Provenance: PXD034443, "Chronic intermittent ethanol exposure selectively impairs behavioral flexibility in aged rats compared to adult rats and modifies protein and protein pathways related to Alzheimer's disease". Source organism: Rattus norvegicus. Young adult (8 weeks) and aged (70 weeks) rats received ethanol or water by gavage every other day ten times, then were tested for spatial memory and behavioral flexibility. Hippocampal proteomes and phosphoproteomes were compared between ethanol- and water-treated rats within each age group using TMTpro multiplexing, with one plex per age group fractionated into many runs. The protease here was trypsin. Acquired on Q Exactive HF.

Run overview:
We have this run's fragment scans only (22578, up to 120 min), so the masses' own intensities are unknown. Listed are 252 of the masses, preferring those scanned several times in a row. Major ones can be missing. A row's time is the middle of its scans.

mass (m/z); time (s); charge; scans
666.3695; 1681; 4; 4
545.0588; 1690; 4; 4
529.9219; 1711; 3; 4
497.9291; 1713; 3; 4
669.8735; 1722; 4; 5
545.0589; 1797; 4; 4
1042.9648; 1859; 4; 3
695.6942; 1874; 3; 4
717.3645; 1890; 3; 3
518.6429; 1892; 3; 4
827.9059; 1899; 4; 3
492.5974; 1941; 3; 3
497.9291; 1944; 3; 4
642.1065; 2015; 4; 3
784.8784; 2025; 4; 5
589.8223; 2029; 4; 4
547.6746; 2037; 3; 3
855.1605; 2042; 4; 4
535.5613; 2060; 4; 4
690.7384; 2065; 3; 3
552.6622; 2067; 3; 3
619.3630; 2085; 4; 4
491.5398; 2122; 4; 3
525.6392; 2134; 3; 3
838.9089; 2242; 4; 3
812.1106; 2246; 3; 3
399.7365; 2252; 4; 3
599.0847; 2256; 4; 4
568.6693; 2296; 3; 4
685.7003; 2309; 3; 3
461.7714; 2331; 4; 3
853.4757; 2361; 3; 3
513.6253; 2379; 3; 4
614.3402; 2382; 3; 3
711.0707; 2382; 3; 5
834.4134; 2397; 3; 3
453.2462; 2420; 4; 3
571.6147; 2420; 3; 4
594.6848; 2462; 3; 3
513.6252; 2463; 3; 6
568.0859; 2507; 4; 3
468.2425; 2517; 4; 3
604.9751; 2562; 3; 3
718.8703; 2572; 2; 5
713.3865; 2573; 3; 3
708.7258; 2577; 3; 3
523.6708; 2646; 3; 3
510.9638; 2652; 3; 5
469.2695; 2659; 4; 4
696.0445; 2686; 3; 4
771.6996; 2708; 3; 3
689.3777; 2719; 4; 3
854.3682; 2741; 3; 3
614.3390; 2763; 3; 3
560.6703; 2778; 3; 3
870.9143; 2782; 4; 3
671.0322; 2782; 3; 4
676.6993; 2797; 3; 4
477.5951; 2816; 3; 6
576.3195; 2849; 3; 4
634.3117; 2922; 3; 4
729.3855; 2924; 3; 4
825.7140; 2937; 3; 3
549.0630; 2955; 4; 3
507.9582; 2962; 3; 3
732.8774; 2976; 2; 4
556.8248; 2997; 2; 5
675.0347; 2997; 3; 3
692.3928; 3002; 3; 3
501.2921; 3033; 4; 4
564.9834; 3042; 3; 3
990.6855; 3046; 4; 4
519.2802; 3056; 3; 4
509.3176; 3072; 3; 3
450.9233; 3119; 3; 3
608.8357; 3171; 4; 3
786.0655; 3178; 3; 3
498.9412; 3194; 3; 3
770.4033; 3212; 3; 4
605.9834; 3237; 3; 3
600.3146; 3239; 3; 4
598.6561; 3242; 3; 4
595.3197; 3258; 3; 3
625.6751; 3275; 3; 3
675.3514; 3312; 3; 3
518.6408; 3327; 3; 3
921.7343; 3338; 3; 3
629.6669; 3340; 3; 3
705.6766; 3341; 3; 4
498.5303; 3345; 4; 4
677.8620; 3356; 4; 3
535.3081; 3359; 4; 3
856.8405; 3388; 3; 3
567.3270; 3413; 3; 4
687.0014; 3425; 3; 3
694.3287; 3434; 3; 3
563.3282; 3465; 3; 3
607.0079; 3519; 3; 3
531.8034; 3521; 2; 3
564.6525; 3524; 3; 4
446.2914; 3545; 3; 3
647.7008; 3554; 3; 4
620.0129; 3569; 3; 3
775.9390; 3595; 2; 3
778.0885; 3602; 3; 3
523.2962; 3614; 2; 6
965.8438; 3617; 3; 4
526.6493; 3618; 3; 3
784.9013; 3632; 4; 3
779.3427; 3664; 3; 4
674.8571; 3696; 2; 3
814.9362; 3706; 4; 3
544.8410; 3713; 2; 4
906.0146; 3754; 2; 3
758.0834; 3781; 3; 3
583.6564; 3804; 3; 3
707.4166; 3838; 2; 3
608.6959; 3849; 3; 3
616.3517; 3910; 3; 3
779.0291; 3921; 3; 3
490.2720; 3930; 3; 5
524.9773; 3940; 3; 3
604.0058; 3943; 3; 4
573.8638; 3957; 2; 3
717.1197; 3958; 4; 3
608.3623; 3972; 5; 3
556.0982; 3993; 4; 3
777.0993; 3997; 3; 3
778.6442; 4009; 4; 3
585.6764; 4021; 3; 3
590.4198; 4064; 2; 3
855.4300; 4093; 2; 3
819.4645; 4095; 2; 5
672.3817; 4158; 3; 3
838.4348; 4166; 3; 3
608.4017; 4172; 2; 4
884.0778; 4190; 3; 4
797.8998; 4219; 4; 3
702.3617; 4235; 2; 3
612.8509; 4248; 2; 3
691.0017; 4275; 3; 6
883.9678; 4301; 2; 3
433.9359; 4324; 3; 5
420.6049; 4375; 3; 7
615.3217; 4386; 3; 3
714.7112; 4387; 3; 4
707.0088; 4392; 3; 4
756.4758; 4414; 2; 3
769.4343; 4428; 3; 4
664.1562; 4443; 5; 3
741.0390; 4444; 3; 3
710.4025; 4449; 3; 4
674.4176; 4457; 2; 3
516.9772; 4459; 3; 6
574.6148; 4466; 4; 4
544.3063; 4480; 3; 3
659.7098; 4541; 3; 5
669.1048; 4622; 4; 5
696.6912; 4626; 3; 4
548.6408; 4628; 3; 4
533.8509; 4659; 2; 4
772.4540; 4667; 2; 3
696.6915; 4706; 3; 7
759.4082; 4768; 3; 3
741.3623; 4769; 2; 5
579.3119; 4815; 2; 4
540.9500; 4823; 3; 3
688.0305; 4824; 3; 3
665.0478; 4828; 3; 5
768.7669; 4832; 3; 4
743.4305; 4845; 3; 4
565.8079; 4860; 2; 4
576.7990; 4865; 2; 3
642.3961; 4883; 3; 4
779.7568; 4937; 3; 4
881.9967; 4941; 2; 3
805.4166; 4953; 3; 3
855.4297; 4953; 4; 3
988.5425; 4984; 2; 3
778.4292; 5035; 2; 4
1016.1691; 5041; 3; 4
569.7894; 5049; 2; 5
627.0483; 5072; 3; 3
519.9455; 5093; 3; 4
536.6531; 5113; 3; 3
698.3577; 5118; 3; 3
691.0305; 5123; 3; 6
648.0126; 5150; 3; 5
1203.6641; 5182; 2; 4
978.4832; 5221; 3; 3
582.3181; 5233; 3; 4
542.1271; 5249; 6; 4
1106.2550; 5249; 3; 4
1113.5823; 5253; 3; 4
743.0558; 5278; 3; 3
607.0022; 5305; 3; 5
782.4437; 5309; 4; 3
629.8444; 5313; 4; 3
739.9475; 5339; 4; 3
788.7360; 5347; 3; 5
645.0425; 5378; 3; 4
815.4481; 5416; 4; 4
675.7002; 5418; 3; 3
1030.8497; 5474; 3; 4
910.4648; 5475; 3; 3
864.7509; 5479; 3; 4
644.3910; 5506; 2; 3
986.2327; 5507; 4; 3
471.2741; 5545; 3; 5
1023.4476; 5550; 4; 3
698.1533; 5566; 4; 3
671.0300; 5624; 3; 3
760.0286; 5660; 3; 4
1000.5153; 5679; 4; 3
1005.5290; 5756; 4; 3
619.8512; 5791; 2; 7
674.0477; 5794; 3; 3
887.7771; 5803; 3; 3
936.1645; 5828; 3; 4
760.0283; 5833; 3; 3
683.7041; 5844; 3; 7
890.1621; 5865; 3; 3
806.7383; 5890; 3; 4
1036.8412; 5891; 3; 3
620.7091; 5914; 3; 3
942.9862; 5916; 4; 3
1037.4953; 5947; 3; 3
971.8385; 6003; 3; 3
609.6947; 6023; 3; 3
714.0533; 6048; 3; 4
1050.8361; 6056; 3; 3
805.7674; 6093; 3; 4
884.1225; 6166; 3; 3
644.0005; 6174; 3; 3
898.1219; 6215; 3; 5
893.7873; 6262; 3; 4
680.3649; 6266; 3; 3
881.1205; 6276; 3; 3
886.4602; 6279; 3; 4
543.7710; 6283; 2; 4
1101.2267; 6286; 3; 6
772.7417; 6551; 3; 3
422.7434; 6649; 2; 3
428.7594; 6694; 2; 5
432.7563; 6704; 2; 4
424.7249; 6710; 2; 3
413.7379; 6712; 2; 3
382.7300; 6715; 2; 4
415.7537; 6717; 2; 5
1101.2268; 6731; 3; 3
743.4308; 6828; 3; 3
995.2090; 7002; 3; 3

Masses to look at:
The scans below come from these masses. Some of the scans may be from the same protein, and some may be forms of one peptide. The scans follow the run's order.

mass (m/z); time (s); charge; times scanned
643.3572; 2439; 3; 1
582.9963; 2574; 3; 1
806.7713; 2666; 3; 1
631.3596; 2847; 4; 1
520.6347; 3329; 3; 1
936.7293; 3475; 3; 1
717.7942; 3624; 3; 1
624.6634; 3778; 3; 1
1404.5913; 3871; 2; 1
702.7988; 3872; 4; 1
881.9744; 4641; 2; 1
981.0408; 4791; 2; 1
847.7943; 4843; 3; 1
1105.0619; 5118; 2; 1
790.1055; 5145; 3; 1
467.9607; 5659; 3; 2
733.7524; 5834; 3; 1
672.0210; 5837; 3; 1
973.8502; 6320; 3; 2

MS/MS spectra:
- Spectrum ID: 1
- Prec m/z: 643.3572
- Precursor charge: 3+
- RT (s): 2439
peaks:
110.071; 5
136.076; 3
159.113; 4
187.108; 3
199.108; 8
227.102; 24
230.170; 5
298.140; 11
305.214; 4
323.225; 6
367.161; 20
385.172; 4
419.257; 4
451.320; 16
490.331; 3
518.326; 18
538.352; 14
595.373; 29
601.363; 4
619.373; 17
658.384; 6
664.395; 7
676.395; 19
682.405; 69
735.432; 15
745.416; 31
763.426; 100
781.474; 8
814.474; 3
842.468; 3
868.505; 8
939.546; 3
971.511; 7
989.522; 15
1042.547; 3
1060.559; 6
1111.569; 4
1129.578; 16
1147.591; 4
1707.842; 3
Peptide candidates:
#1 [+304.2071]-GGVTGSPEASVSGSK[+304.2071] - 99%
Fragment matches: 451.320 = y1; 538.352 = y2; 595.373 = y3; 682.405 = y4; 781.474 = y5; 868.505 = y6; 939.546 = y7; 419.257 = b2; 518.326 = b3; 619.373 = b4; 676.395 = b5; 763.426 = b6; 989.522 = b8; 1060.559 = b9; 1147.591 = b10; 664.395 = y4-H2O; 601.363 = b4-H2O; 658.384 = b5-H2O; 745.416 = b6-H2O; 842.468 = b7-H2O; 971.511 = b8-H2O; 1042.547 = b9-H2O; 1129.578 = b10-H2O; 490.331 = a3; 735.432 = a6; 159.113 = internal SV-CO; 187.108 = internal SV; 199.108 = internal PE-CO; 227.102 = internal PE; 298.140 = internal PEA; 385.172 = internal SPEA; 305.214 = cleaved tag

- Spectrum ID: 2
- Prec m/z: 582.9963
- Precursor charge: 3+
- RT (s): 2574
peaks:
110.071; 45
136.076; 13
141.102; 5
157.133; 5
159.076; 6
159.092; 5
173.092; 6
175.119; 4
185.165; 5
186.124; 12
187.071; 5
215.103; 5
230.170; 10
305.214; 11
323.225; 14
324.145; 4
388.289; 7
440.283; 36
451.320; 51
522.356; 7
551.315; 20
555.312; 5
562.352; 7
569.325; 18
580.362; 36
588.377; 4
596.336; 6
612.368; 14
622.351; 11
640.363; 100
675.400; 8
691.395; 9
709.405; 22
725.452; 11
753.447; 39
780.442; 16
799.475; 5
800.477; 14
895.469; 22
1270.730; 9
Peptide candidates:
#1 [+304.2071]-YTALVDAEEK[+304.2071] - 99%
Fragment matches: 451.320 = y1; 580.362 = y2; 709.405 = y3; 780.442 = y4; 895.469 = y5; 569.325 = b2; 640.363 = b3; 753.447 = b4; 562.352 = y2-H2O; 691.395 = y3-H2O; 551.315 = b2-H2O; 622.351 = b3-H2O; 440.283 = a1; 612.368 = a3; 725.452 = a4; 159.076 = internal DA-CO; 173.092 = internal TA; 187.071 = internal DA; 215.103 = internal VD; 136.076 = imm. Y; 305.214 = cleaved tag

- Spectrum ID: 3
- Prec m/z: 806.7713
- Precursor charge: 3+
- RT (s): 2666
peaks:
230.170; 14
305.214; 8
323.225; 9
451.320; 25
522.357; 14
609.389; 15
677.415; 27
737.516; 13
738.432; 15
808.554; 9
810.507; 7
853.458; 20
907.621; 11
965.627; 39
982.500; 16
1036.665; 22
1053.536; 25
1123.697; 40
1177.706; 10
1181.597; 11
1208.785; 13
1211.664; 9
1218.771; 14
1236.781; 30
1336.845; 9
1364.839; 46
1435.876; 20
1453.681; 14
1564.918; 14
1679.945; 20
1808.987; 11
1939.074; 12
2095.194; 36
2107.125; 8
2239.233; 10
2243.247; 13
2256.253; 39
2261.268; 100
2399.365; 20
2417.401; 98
Peptide candidates:
#1 [+304.2071]-K[+304.2071]LDPDTSDC[+57.0215]TPEK[+304.2071] - 99%
Fragment matches: 451.320 = y1; 677.415 = y3; 1453.681 = y10; 737.516 = b1; 965.627 = b3; 1177.706 = b5; 305.214 = cleaved tag
Apparently also in the isolation window: [+304.2071]-K[+304.2071]AVESIQAEDESAK[+304.2071] [z=3] - 522.357 = y2; 609.389 = y3; 738.432 = y4; 808.554 = b2; 853.458 = y5; 907.621 = b3; 982.500 = y6; 1036.665 = b4; 1053.536 = y7; 1123.697 = b5; 1181.597 = y8; 1236.781 = b6; 1364.839 = b7; 1435.876 = b8; 1564.918 = b9; 1679.945 = b10; 1808.987 = b11

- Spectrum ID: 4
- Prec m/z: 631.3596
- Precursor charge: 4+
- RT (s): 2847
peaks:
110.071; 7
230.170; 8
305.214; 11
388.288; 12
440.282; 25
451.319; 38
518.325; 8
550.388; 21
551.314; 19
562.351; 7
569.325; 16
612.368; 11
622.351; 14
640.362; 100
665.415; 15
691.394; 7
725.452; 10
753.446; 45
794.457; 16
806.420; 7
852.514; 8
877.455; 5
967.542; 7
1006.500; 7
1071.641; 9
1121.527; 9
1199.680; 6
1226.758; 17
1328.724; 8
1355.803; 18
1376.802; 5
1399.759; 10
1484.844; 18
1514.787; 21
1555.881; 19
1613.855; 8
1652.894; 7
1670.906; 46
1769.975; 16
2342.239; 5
Against scan 2, the neutral mass is about 775.44 Da heavier. Shared peaks include scan 2's b2, b3, b4 and y1. Moved by the same mass: scan 2's y2 to 1355.803 (y6 here), y3 to 1484.844 (y7 here), y4 to 1555.881 (y8 here), y5 to 1670.906 (y9 here).
Peptide candidates:
#1 [+304.2071]-YTALVDAEEK[+304.2071]EDVK[+304.2071] - 99%
Fragment matches: 451.319 = y1; 550.388 = y2; 665.415 = y3; 794.457 = y4; 1226.758 = y5; 1355.803 = y6; 1484.844 = y7; 1555.881 = y8; 1670.906 = y9; 1769.975 = y10; 569.325 = b2; 640.362 = b3; 753.446 = b4; 852.514 = b5; 967.542 = b6; 1652.894 = y9-H2O; 551.314 = b2-H2O; 622.351 = b3-H2O; 440.282 = a1; 612.368 = a3; 725.452 = a4; 562.351 = internal EK[+304.2071]; 691.394 = internal EEK[+304.2071]; 806.420 = internal EK[+304.2071]ED; 305.214 = cleaved tag

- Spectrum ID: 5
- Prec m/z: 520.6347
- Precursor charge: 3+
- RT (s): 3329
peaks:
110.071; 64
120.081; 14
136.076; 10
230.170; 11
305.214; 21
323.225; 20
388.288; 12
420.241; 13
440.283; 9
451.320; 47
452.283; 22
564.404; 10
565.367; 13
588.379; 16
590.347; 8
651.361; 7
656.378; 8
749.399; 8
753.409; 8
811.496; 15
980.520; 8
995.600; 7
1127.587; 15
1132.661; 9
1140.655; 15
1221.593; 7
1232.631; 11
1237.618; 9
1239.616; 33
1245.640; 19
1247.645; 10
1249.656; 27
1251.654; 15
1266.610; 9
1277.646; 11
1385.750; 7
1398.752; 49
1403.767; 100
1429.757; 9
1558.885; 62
Peptide candidates: not identified

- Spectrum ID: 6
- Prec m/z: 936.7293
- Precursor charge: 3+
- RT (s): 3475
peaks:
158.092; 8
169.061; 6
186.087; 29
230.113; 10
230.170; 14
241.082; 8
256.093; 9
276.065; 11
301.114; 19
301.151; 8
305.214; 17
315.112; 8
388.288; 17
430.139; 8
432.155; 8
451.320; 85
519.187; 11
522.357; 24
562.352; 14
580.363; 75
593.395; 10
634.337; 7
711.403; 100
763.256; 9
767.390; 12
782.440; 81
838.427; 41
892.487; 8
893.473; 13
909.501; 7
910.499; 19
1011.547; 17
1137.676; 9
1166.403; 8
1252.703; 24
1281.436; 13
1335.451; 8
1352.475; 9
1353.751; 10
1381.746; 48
Peptide candidates:
#1 NADMSEDM[+15.9949]QQDAVDC[+57.0215]ATQAMEK[+304.2071] - 99%
Fragment matches: 451.320 = y1; 580.363 = y2; 711.403 = y3; 782.440 = y4; 910.499 = y5; 1011.547 = y6; 186.087 = b2; 301.114 = b3; 432.155 = b4; 519.187 = b5; 763.256 = b7; 1166.403 = b10; 1281.436 = b11; 1352.475 = b12; 562.352 = y2-H2O; 892.487 = y5-H2O; 893.473 = y5-NH3; 169.061 = b2-NH3; 1335.451 = b12-NH3; 158.092 = a2; 230.113 = internal TQ; 276.065 = internal DC[+57.0215]; 301.151 = internal ATQ; 305.214 = cleaved tag

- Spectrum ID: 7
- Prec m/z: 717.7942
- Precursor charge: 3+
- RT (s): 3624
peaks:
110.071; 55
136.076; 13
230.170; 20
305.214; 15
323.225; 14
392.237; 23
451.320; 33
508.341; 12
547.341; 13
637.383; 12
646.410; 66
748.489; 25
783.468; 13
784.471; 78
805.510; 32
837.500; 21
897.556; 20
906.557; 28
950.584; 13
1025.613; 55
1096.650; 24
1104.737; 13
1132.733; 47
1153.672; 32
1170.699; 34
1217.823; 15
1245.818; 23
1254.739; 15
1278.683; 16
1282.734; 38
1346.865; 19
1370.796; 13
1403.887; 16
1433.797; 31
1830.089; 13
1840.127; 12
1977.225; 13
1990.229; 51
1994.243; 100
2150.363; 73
Peptide candidates:
#1 [+304.2071]-LK[+304.2071]GPQITGPSLK[+304.2071] - 90%
Fragment matches: 451.320 = y1; 748.489 = y4; 805.510 = y5; 906.557 = y6; 1132.733 = b5; 1245.818 = b6; 1346.865 = b7; 1403.887 = b8; 1104.737 = a5; 1217.823 = a6; 305.214 = cleaved tag

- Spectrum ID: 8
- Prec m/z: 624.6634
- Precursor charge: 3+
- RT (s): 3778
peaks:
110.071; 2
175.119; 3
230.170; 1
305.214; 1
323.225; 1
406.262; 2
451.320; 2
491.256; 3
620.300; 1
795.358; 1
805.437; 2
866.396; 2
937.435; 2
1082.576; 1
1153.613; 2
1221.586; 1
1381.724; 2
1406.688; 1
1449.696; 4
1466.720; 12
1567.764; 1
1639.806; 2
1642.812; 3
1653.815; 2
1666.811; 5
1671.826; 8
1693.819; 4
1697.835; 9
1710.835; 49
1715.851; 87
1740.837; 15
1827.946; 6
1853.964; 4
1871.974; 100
Peptide candidates: no reliable match

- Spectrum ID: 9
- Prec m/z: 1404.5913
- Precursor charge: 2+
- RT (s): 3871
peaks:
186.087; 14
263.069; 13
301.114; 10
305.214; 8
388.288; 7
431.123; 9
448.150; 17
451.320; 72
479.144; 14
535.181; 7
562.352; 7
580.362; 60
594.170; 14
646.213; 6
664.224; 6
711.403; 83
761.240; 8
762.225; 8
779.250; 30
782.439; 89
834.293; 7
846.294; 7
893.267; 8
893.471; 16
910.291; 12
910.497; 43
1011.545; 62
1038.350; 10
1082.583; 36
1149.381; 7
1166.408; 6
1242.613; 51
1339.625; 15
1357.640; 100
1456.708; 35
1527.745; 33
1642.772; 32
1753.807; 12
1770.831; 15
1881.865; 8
The same neutral mass as scan 6, in a different charge state, but 7 min later. A modification may sit on another residue here, which would move the fragments between the two sites. Recurring here: that scan's b3, b10, y1, y2, y3, y4, y5 and y6.
Peptide candidates:
#1 NADM[+15.9949]SEDMQQDAVDC[+57.0215]ATQAMEK[+304.2071] - 99%
Fragment matches: 451.320 = y1; 580.362 = y2; 711.403 = y3; 782.439 = y4; 910.497 = y5; 1011.545 = y6; 1082.583 = y7; 1242.613 = y8; 1357.640 = y9; 1456.708 = y10; 1527.745 = y11; 1642.772 = y12; 1770.831 = y13; 186.087 = b2; 301.114 = b3; 448.150 = b4; 535.181 = b5; 664.224 = b6; 779.250 = b7; 910.291 = b8; 1038.350 = b9; 1166.408 = b10; 562.352 = y2-H2O; 893.471 = y5-NH3; 1339.625 = y9-H2O; 1753.807 = y13-NH3; 1881.865 = y14-NH3; 431.123 = b4-NH3; 646.213 = b6-H2O; 761.240 = b7-H2O; 762.225 = b7-NH3; 846.294 = b8-CH4SO; 893.267 = b8-NH3; 1149.381 = b10-NH3; 263.069 = internal DM[+15.9949]; 479.144 = internal DM[+15.9949]SE; 305.214 = cleaved tag

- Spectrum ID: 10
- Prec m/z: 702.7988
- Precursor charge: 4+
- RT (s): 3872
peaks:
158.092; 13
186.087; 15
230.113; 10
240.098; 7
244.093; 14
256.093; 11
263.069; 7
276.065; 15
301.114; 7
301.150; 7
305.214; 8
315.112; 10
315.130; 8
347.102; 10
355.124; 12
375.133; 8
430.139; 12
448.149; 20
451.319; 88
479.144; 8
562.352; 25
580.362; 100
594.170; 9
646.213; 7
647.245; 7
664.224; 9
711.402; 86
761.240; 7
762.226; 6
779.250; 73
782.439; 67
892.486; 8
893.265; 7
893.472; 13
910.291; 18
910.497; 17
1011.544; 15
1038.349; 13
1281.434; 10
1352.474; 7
Same neutral mass as scan 6, in a different charge state, but 7 min later. A modification may sit on another residue here, which would move the fragments between the two sites. The peaks in common include that scan's b11, b12, y1, y2, y3, y4, y5 and y6.
Peptide candidates:
#1 NADM[+15.9949]SEDMQQDAVDC[+57.0215]ATQAMEK[+304.2071] - 99%
Fragment matches: 451.319 = y1; 580.362 = y2; 711.402 = y3; 782.439 = y4; 910.497 = y5; 1011.544 = y6; 186.087 = b2; 301.114 = b3; 448.149 = b4; 664.224 = b6; 779.250 = b7; 910.291 = b8; 1038.349 = b9; 1281.434 = b11; 1352.474 = b12; 562.352 = y2-H2O; 892.486 = y5-H2O; 893.472 = y5-NH3; 430.139 = b4-H2O; 646.213 = b6-H2O; 761.240 = b7-H2O; 762.226 = b7-NH3; 893.265 = b8-NH3; 158.092 = a2; 230.113 = internal TQ; 244.093 = internal QD; 263.069 = internal DM[+15.9949]; 276.065 = internal DC[+57.0215]; 301.150 = internal ATQ; 315.130 = internal QDA; 347.102 = internal DC[+57.0215]A; 375.133 = internal DMQ; 479.144 = internal DM[+15.9949]SE; 305.214 = cleaved tag

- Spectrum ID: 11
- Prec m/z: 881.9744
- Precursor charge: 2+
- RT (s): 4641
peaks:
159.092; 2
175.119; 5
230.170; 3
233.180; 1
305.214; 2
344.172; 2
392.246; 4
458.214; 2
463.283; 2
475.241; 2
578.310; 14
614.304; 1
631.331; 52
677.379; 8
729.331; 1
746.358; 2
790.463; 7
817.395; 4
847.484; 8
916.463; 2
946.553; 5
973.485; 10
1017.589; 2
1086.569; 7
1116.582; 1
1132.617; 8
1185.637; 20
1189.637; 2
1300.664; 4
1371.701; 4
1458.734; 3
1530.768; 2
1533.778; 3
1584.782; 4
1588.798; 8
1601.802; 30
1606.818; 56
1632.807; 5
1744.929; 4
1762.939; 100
Peptide candidates:
#1 [+304.2071]-SADVLGVADGVGGWR - 99%
Fragment matches: 175.119 = y1; 475.241 = y4; 631.331 = y6; 746.358 = y7; 817.395 = y8; 916.463 = y9; 973.485 = y10; 1086.569 = y11; 1185.637 = y12; 1300.664 = y13; 1371.701 = y14; 392.246 = b1; 463.283 = b2; 578.310 = b3; 677.379 = b4; 790.463 = b5; 847.484 = b6; 946.553 = b7; 1017.589 = b8; 1132.617 = b9; 1189.637 = b10; 344.172 = y2-NH3; 458.214 = y4-NH3; 614.304 = y6-NH3; 729.331 = y7-NH3; 1762.939 = precursor; 159.092 = imm. W; 305.214 = cleaved tag

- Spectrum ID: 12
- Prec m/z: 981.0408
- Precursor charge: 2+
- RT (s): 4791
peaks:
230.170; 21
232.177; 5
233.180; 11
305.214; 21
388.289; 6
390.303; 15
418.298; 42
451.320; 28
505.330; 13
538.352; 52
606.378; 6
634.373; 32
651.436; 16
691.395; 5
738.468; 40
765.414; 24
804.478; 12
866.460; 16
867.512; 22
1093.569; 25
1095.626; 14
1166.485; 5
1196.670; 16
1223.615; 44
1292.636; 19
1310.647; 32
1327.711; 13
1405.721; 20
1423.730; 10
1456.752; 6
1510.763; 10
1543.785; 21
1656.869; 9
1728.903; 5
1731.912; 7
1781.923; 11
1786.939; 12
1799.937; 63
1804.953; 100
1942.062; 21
Peptide candidates:
#1 [+304.2071]-LSEMTDLESISK[+304.2071] - 99%
Fragment matches: 451.320 = y1; 538.352 = y2; 651.436 = y3; 738.468 = y4; 867.512 = y5; 1095.626 = y7; 1196.670 = y8; 1327.711 = y9; 1456.752 = y10; 1543.785 = y11; 418.298 = b1; 505.330 = b2; 634.373 = b3; 765.414 = b4; 866.460 = b5; 1223.615 = b8; 1310.647 = b9; 1423.730 = b10; 1510.763 = b11; 1292.636 = b9-H2O; 1405.721 = b10-H2O; 390.303 = a1; 606.378 = a3; 305.214 = cleaved tag

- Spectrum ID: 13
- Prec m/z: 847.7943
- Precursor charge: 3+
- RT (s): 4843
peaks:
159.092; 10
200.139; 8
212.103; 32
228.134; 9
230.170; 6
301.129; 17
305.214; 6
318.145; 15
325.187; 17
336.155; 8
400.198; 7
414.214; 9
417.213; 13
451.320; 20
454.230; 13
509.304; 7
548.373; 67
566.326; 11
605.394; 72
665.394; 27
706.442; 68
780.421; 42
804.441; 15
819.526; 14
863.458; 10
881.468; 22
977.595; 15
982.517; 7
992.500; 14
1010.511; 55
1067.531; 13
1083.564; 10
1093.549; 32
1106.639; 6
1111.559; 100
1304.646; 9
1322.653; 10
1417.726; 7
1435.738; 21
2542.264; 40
Peptide candidates:
#1 [+304.2071]-GFGVDTETPNLEGTLTGPK[+304.2071] - 99%
Fragment matches: 451.320 = y1; 548.373 = y2; 605.394 = y3; 706.442 = y4; 819.526 = y5; 977.595 = y7; 1106.639 = y8; 509.304 = b2; 566.326 = b3; 665.394 = b4; 780.421 = b5; 881.468 = b6; 1010.511 = b7; 1111.559 = b8; 1322.653 = b10; 1435.738 = b11; 863.458 = b6-H2O; 992.500 = b7-H2O; 1093.549 = b8-H2O; 1304.646 = b10-H2O; 1417.726 = b11-H2O; 982.517 = a7; 1083.564 = a8; 200.139 = internal NL-CO; 212.103 = internal PN; 228.134 = internal NL; 325.187 = internal PNL; 454.230 = internal PNLE; 305.214 = cleaved tag

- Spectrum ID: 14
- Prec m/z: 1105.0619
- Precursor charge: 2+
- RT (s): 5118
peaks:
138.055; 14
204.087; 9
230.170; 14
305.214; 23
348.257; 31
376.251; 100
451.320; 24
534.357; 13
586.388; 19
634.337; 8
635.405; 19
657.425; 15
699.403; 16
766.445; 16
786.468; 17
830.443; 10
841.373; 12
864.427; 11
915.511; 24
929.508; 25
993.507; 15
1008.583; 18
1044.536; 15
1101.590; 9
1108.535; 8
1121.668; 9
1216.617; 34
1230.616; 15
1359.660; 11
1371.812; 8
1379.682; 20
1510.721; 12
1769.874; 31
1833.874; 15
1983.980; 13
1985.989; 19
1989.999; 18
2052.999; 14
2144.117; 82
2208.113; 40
Peptide candidates:
#1 [+304.2071]-APLAEEWDYMTM[+15.9949]K[+304.2071] - 99%
Fragment matches: 451.320 = y1; 699.403 = y3; 830.443 = y4; 993.507 = y5; 1108.535 = y6; 1833.874 = y12; 376.251 = b1; 586.388 = b3; 657.425 = b4; 786.468 = b5; 915.511 = b6; 1101.590 = b7; 1216.617 = b8; 1379.682 = b9; 1510.721 = b10; 534.357 = y2-CH4SO; 635.405 = y3-CH4SO; 766.445 = y4-CH4SO; 929.508 = y5-CH4SO; 1044.536 = y6-CH4SO; 1230.616 = y7-CH4SO; 1359.660 = y8-CH4SO; 1769.874 = y12-CH4SO; 348.257 = a1; 305.214 = cleaved tag

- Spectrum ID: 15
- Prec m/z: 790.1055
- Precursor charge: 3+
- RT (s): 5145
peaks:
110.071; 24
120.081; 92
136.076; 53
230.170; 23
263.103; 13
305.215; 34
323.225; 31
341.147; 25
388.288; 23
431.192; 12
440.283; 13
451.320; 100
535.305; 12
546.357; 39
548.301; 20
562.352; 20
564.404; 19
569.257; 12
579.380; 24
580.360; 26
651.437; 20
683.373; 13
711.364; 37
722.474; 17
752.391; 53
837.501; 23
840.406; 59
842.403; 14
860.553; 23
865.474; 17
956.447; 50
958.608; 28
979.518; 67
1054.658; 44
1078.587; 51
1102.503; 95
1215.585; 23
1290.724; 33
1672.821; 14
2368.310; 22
Peptide candidates:
#1 [+304.2071]-QGFDLNVPGGEIDASLK[+304.2071] - 99%
Fragment matches: 451.320 = y1; 564.404 = y2; 651.437 = y3; 722.474 = y4; 837.501 = y5; 1290.724 = y10; 752.391 = b4; 865.474 = b5; 979.518 = b6; 1078.587 = b7; 2368.310 = precursor; 341.147 = internal PGGE; 569.257 = internal PGGEID; 120.081 = imm. F; 305.215 = cleaved tag

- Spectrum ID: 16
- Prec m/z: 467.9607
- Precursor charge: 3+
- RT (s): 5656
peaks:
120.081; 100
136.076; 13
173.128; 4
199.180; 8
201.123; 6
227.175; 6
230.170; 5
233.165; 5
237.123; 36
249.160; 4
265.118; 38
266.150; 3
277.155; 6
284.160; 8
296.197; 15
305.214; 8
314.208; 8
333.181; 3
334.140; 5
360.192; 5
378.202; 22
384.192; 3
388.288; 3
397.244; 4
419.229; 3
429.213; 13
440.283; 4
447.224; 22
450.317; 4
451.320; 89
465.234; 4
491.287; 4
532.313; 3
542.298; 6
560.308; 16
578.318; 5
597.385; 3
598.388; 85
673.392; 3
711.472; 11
Peptide candidates:
#1 TYIISILFK[+304.2071] - 98%
Fragment matches: 451.320 = y1; 598.388 = y2; 711.472 = y3; 265.118 = b2; 378.202 = b3; 491.287 = b4; 578.318 = b5; 360.192 = b3-H2O; 560.308 = b5-H2O; 673.392 = b6-H2O; 237.123 = a2; 173.128 = internal IS-CO; 199.180 = internal II-CO; 201.123 = internal IS; 227.175 = internal II; 249.160 = internal YI-CO; 277.155 = internal YI; 296.197 = internal IIS-H2O; 314.208 = internal IIS; 120.081 = imm. F; 136.076 = imm. Y; 305.214 = cleaved tag

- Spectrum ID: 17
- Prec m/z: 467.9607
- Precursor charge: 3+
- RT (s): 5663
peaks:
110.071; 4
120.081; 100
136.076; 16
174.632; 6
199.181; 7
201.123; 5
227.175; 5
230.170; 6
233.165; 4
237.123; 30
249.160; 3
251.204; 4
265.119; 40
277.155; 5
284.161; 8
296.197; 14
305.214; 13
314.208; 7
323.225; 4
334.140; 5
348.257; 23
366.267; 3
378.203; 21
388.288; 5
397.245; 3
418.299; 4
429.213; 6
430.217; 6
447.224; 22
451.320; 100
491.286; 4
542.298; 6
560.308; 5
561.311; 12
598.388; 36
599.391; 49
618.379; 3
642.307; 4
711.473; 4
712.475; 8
The same precursor as scan 16 and at about the same time. Shared peaks include scan 16's b2, b3, b4, y1, y2 and y3.
Peptide candidates:
#1 TYIISILFK[+304.2071] - 98%
Fragment matches: 451.320 = y1; 598.388 = y2; 711.473 = y3; 265.119 = b2; 378.203 = b3; 491.286 = b4; 560.308 = b5-H2O; 237.123 = a2; 199.181 = internal II-CO; 201.123 = internal IS; 227.175 = internal II; 249.160 = internal YI-CO; 277.155 = internal YI; 296.197 = internal IIS-H2O; 314.208 = internal IIS; 120.081 = imm. F; 136.076 = imm. Y; 305.214 = cleaved tag

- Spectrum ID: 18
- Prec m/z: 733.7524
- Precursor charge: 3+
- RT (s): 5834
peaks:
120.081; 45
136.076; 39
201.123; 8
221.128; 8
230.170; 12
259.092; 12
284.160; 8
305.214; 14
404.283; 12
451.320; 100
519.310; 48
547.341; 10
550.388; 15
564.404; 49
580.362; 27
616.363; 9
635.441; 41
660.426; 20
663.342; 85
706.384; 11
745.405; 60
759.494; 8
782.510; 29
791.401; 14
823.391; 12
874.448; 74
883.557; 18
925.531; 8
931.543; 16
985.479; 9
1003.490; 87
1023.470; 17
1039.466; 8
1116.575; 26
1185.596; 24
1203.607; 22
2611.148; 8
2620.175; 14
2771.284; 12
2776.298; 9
Peptide candidates:
#1 [+304.2071]-VDPEEELSLTFALK[+304.2071] - 99%
Fragment matches: 451.320 = y1; 564.404 = y2; 635.441 = y3; 782.510 = y4; 883.557 = y5; 404.283 = b1; 519.310 = b2; 616.363 = b3; 745.405 = b4; 874.448 = b5; 1003.490 = b6; 1116.575 = b7; 1203.607 = b8; 985.479 = b6-H2O; 1185.596 = b8-H2O; 201.123 = internal LS; 259.092 = internal EE; 120.081 = imm. F; 305.214 = cleaved tag

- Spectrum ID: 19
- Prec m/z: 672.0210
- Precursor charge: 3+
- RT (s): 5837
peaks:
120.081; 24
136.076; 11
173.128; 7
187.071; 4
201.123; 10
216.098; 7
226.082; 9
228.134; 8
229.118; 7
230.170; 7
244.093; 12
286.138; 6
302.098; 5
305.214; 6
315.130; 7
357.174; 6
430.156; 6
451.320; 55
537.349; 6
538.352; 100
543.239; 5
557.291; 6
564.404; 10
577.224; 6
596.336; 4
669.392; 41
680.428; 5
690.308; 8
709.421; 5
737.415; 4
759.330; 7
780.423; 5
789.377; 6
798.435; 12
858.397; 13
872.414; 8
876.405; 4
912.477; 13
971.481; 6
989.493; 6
Peptide candidates:
#1 LDGEQFVSLLNEMSK[+304.2071] - 99%
Fragment matches: 451.320 = y1; 538.352 = y2; 669.392 = y3; 798.435 = y4; 912.477 = y5; 229.118 = b2; 286.138 = b3; 543.239 = b5; 690.308 = b6; 789.377 = b7; 876.405 = b8; 989.493 = b9; 780.423 = y4-H2O; 858.397 = b8-H2O; 971.481 = b9-H2O; 201.123 = a2; 187.071 = internal GE; 216.098 = internal NE-CO; 226.082 = internal NE-H2O; 228.134 = internal LN; 244.093 = internal NE; 302.098 = internal DGE; 315.130 = internal GEQ; 357.174 = internal LNE; 430.156 = internal DGEQ; 120.081 = imm. F; 305.214 = cleaved tag

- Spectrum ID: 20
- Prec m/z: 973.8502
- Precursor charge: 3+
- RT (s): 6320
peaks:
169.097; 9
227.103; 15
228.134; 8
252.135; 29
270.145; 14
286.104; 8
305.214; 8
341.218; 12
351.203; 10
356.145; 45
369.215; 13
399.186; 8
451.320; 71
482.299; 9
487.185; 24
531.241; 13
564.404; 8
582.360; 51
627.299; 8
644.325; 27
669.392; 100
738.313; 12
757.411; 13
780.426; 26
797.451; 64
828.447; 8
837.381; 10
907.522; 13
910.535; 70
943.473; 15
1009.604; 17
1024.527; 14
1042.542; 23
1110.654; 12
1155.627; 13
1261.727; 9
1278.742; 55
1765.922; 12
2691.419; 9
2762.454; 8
Peptide candidates:
#1 TDSINILADVLPEEMPATVLQSMK[+304.2071] - 99%
Fragment matches: 451.320 = y1; 582.360 = y2; 669.392 = y3; 797.451 = y4; 910.535 = y5; 1009.604 = y6; 1110.654 = y7; 1278.742 = y9; 531.241 = b5; 644.325 = b6; 757.411 = b7; 828.447 = b8; 943.473 = b9; 1042.542 = b10; 1155.627 = b11; 780.426 = y4-NH3; 286.104 = b3-H2O; 399.186 = b4-H2O; 627.299 = b6-NH3; 1024.527 = b10-H2O; 169.097 = internal PA; 227.103 = internal PE; 228.134 = internal IN; 252.135 = internal PAT-H2O; 270.145 = internal PAT; 341.218 = internal INI; 356.145 = internal PEE; 369.215 = internal PATV; 482.299 = internal PATVL; 487.185 = internal PEEM; 305.214 = cleaved tag

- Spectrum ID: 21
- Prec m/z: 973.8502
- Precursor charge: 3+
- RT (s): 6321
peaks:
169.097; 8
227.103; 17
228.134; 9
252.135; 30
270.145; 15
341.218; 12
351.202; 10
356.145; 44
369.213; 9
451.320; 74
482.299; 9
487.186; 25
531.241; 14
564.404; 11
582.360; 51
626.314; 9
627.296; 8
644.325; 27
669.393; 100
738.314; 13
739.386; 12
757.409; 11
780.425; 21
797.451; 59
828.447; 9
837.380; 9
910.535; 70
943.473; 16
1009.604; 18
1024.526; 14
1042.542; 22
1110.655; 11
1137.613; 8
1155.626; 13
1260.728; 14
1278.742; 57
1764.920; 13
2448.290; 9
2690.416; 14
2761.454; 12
The same precursor as scan 20 and at about the same time. Recurring here: that scan's y1, y2, y3, y4, y5, y6, y7 and y9.
Peptide candidates:
#1 TDSINILADVLPEEMPATVLQSMK[+304.2071] - 99%
Fragment matches: 451.320 = y1; 582.360 = y2; 669.393 = y3; 797.451 = y4; 910.535 = y5; 1009.604 = y6; 1110.655 = y7; 1278.742 = y9; 1764.920 = y13; 531.241 = b5; 644.325 = b6; 757.409 = b7; 828.447 = b8; 943.473 = b9; 1042.542 = b10; 1155.626 = b11; 780.425 = y4-NH3; 1260.728 = y9-H2O; 626.314 = b6-H2O; 627.296 = b6-NH3; 1024.526 = b10-H2O; 1137.613 = b11-H2O; 169.097 = internal PA; 227.103 = internal PE; 228.134 = internal IN; 252.135 = internal PAT-H2O; 270.145 = internal PAT; 341.218 = internal INI; 356.145 = internal PEE; 369.213 = internal PATV; 482.299 = internal PATVL; 487.186 = internal PEEM

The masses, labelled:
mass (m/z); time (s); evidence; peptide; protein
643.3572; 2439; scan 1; [+304.2071]-GGVTGSPEASVSGSK[+304.2071]; Ahnak
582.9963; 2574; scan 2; [+304.2071]-YTALVDAEEK[+304.2071]; Atp5pd
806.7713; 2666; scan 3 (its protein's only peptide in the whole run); [+304.2071]-K[+304.2071]LDPDTSDC[+57.0215]TPEK[+304.2071]; Map3k12 (rests on one peptide)
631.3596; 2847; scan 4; [+304.2071]-YTALVDAEEK[+304.2071]EDVK[+304.2071]; Atp5pd
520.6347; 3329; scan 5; unknown; -
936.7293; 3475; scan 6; NADMSEDM[+15.9949]QQDAVDC[+57.0215]ATQAMEK[+304.2071]; Dynll2
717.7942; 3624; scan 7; [+304.2071]-LK[+304.2071]GPQITGPSLK[+304.2071]; Ahnak
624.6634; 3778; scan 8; unknown; -
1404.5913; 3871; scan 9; NADM[+15.9949]SEDMQQDAVDC[+57.0215]ATQAMEK[+304.2071]; Dynll2
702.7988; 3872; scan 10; NADM[+15.9949]SEDMQQDAVDC[+57.0215]ATQAMEK[+304.2071]; Dynll2
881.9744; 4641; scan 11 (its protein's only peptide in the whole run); [+304.2071]-SADVLGVADGVGGWR; Pptc7 (rests on one peptide)
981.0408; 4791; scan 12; [+304.2071]-LSEMTDLESISK[+304.2071]; Abca8a
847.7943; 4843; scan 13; [+304.2071]-GFGVDTETPNLEGTLTGPK[+304.2071]; Ahnak
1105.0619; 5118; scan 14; [+304.2071]-APLAEEWDYMTM[+15.9949]K[+304.2071]; Maob
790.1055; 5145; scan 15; [+304.2071]-QGFDLNVPGGEIDASLK[+304.2071]; Ahnak
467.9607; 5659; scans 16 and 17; TYIISILFK[+304.2071]; Gja1 (or a close relative)
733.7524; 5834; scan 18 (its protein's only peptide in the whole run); [+304.2071]-VDPEEELSLTFALK[+304.2071]; Tpp1 (rests on one peptide)
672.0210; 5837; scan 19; LDGEQFVSLLNEMSK[+304.2071]; Abca8a
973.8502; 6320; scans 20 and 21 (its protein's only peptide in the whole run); TDSINILADVLPEEMPATVLQSMK[+304.2071]; Strip2 (rests on one peptide)

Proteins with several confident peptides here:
- Scans 1, 7, 13 and 15: 4 peptides of AHNAK nucleoprotein (Ahnak, A0ABK0LFP9). These scans cover residues 411-422, 575-593, 4842-4858 and 5521-5535 of its 5678 residues.
- Scans 2 and 4: 2 peptides of ATP synthase peripheral stalk subunit d, mitochondrial (Atp5pd, P31399). These scans cover residues 86-99 of its 161 residues.
- Scans 12 and 19: 2 peptides of ATP-binding cassette, subfamily A (ABC1), member 8a (Abca8a, D3ZCF8). These scans cover residues 553-564 and 821-835 of its 1624 residues.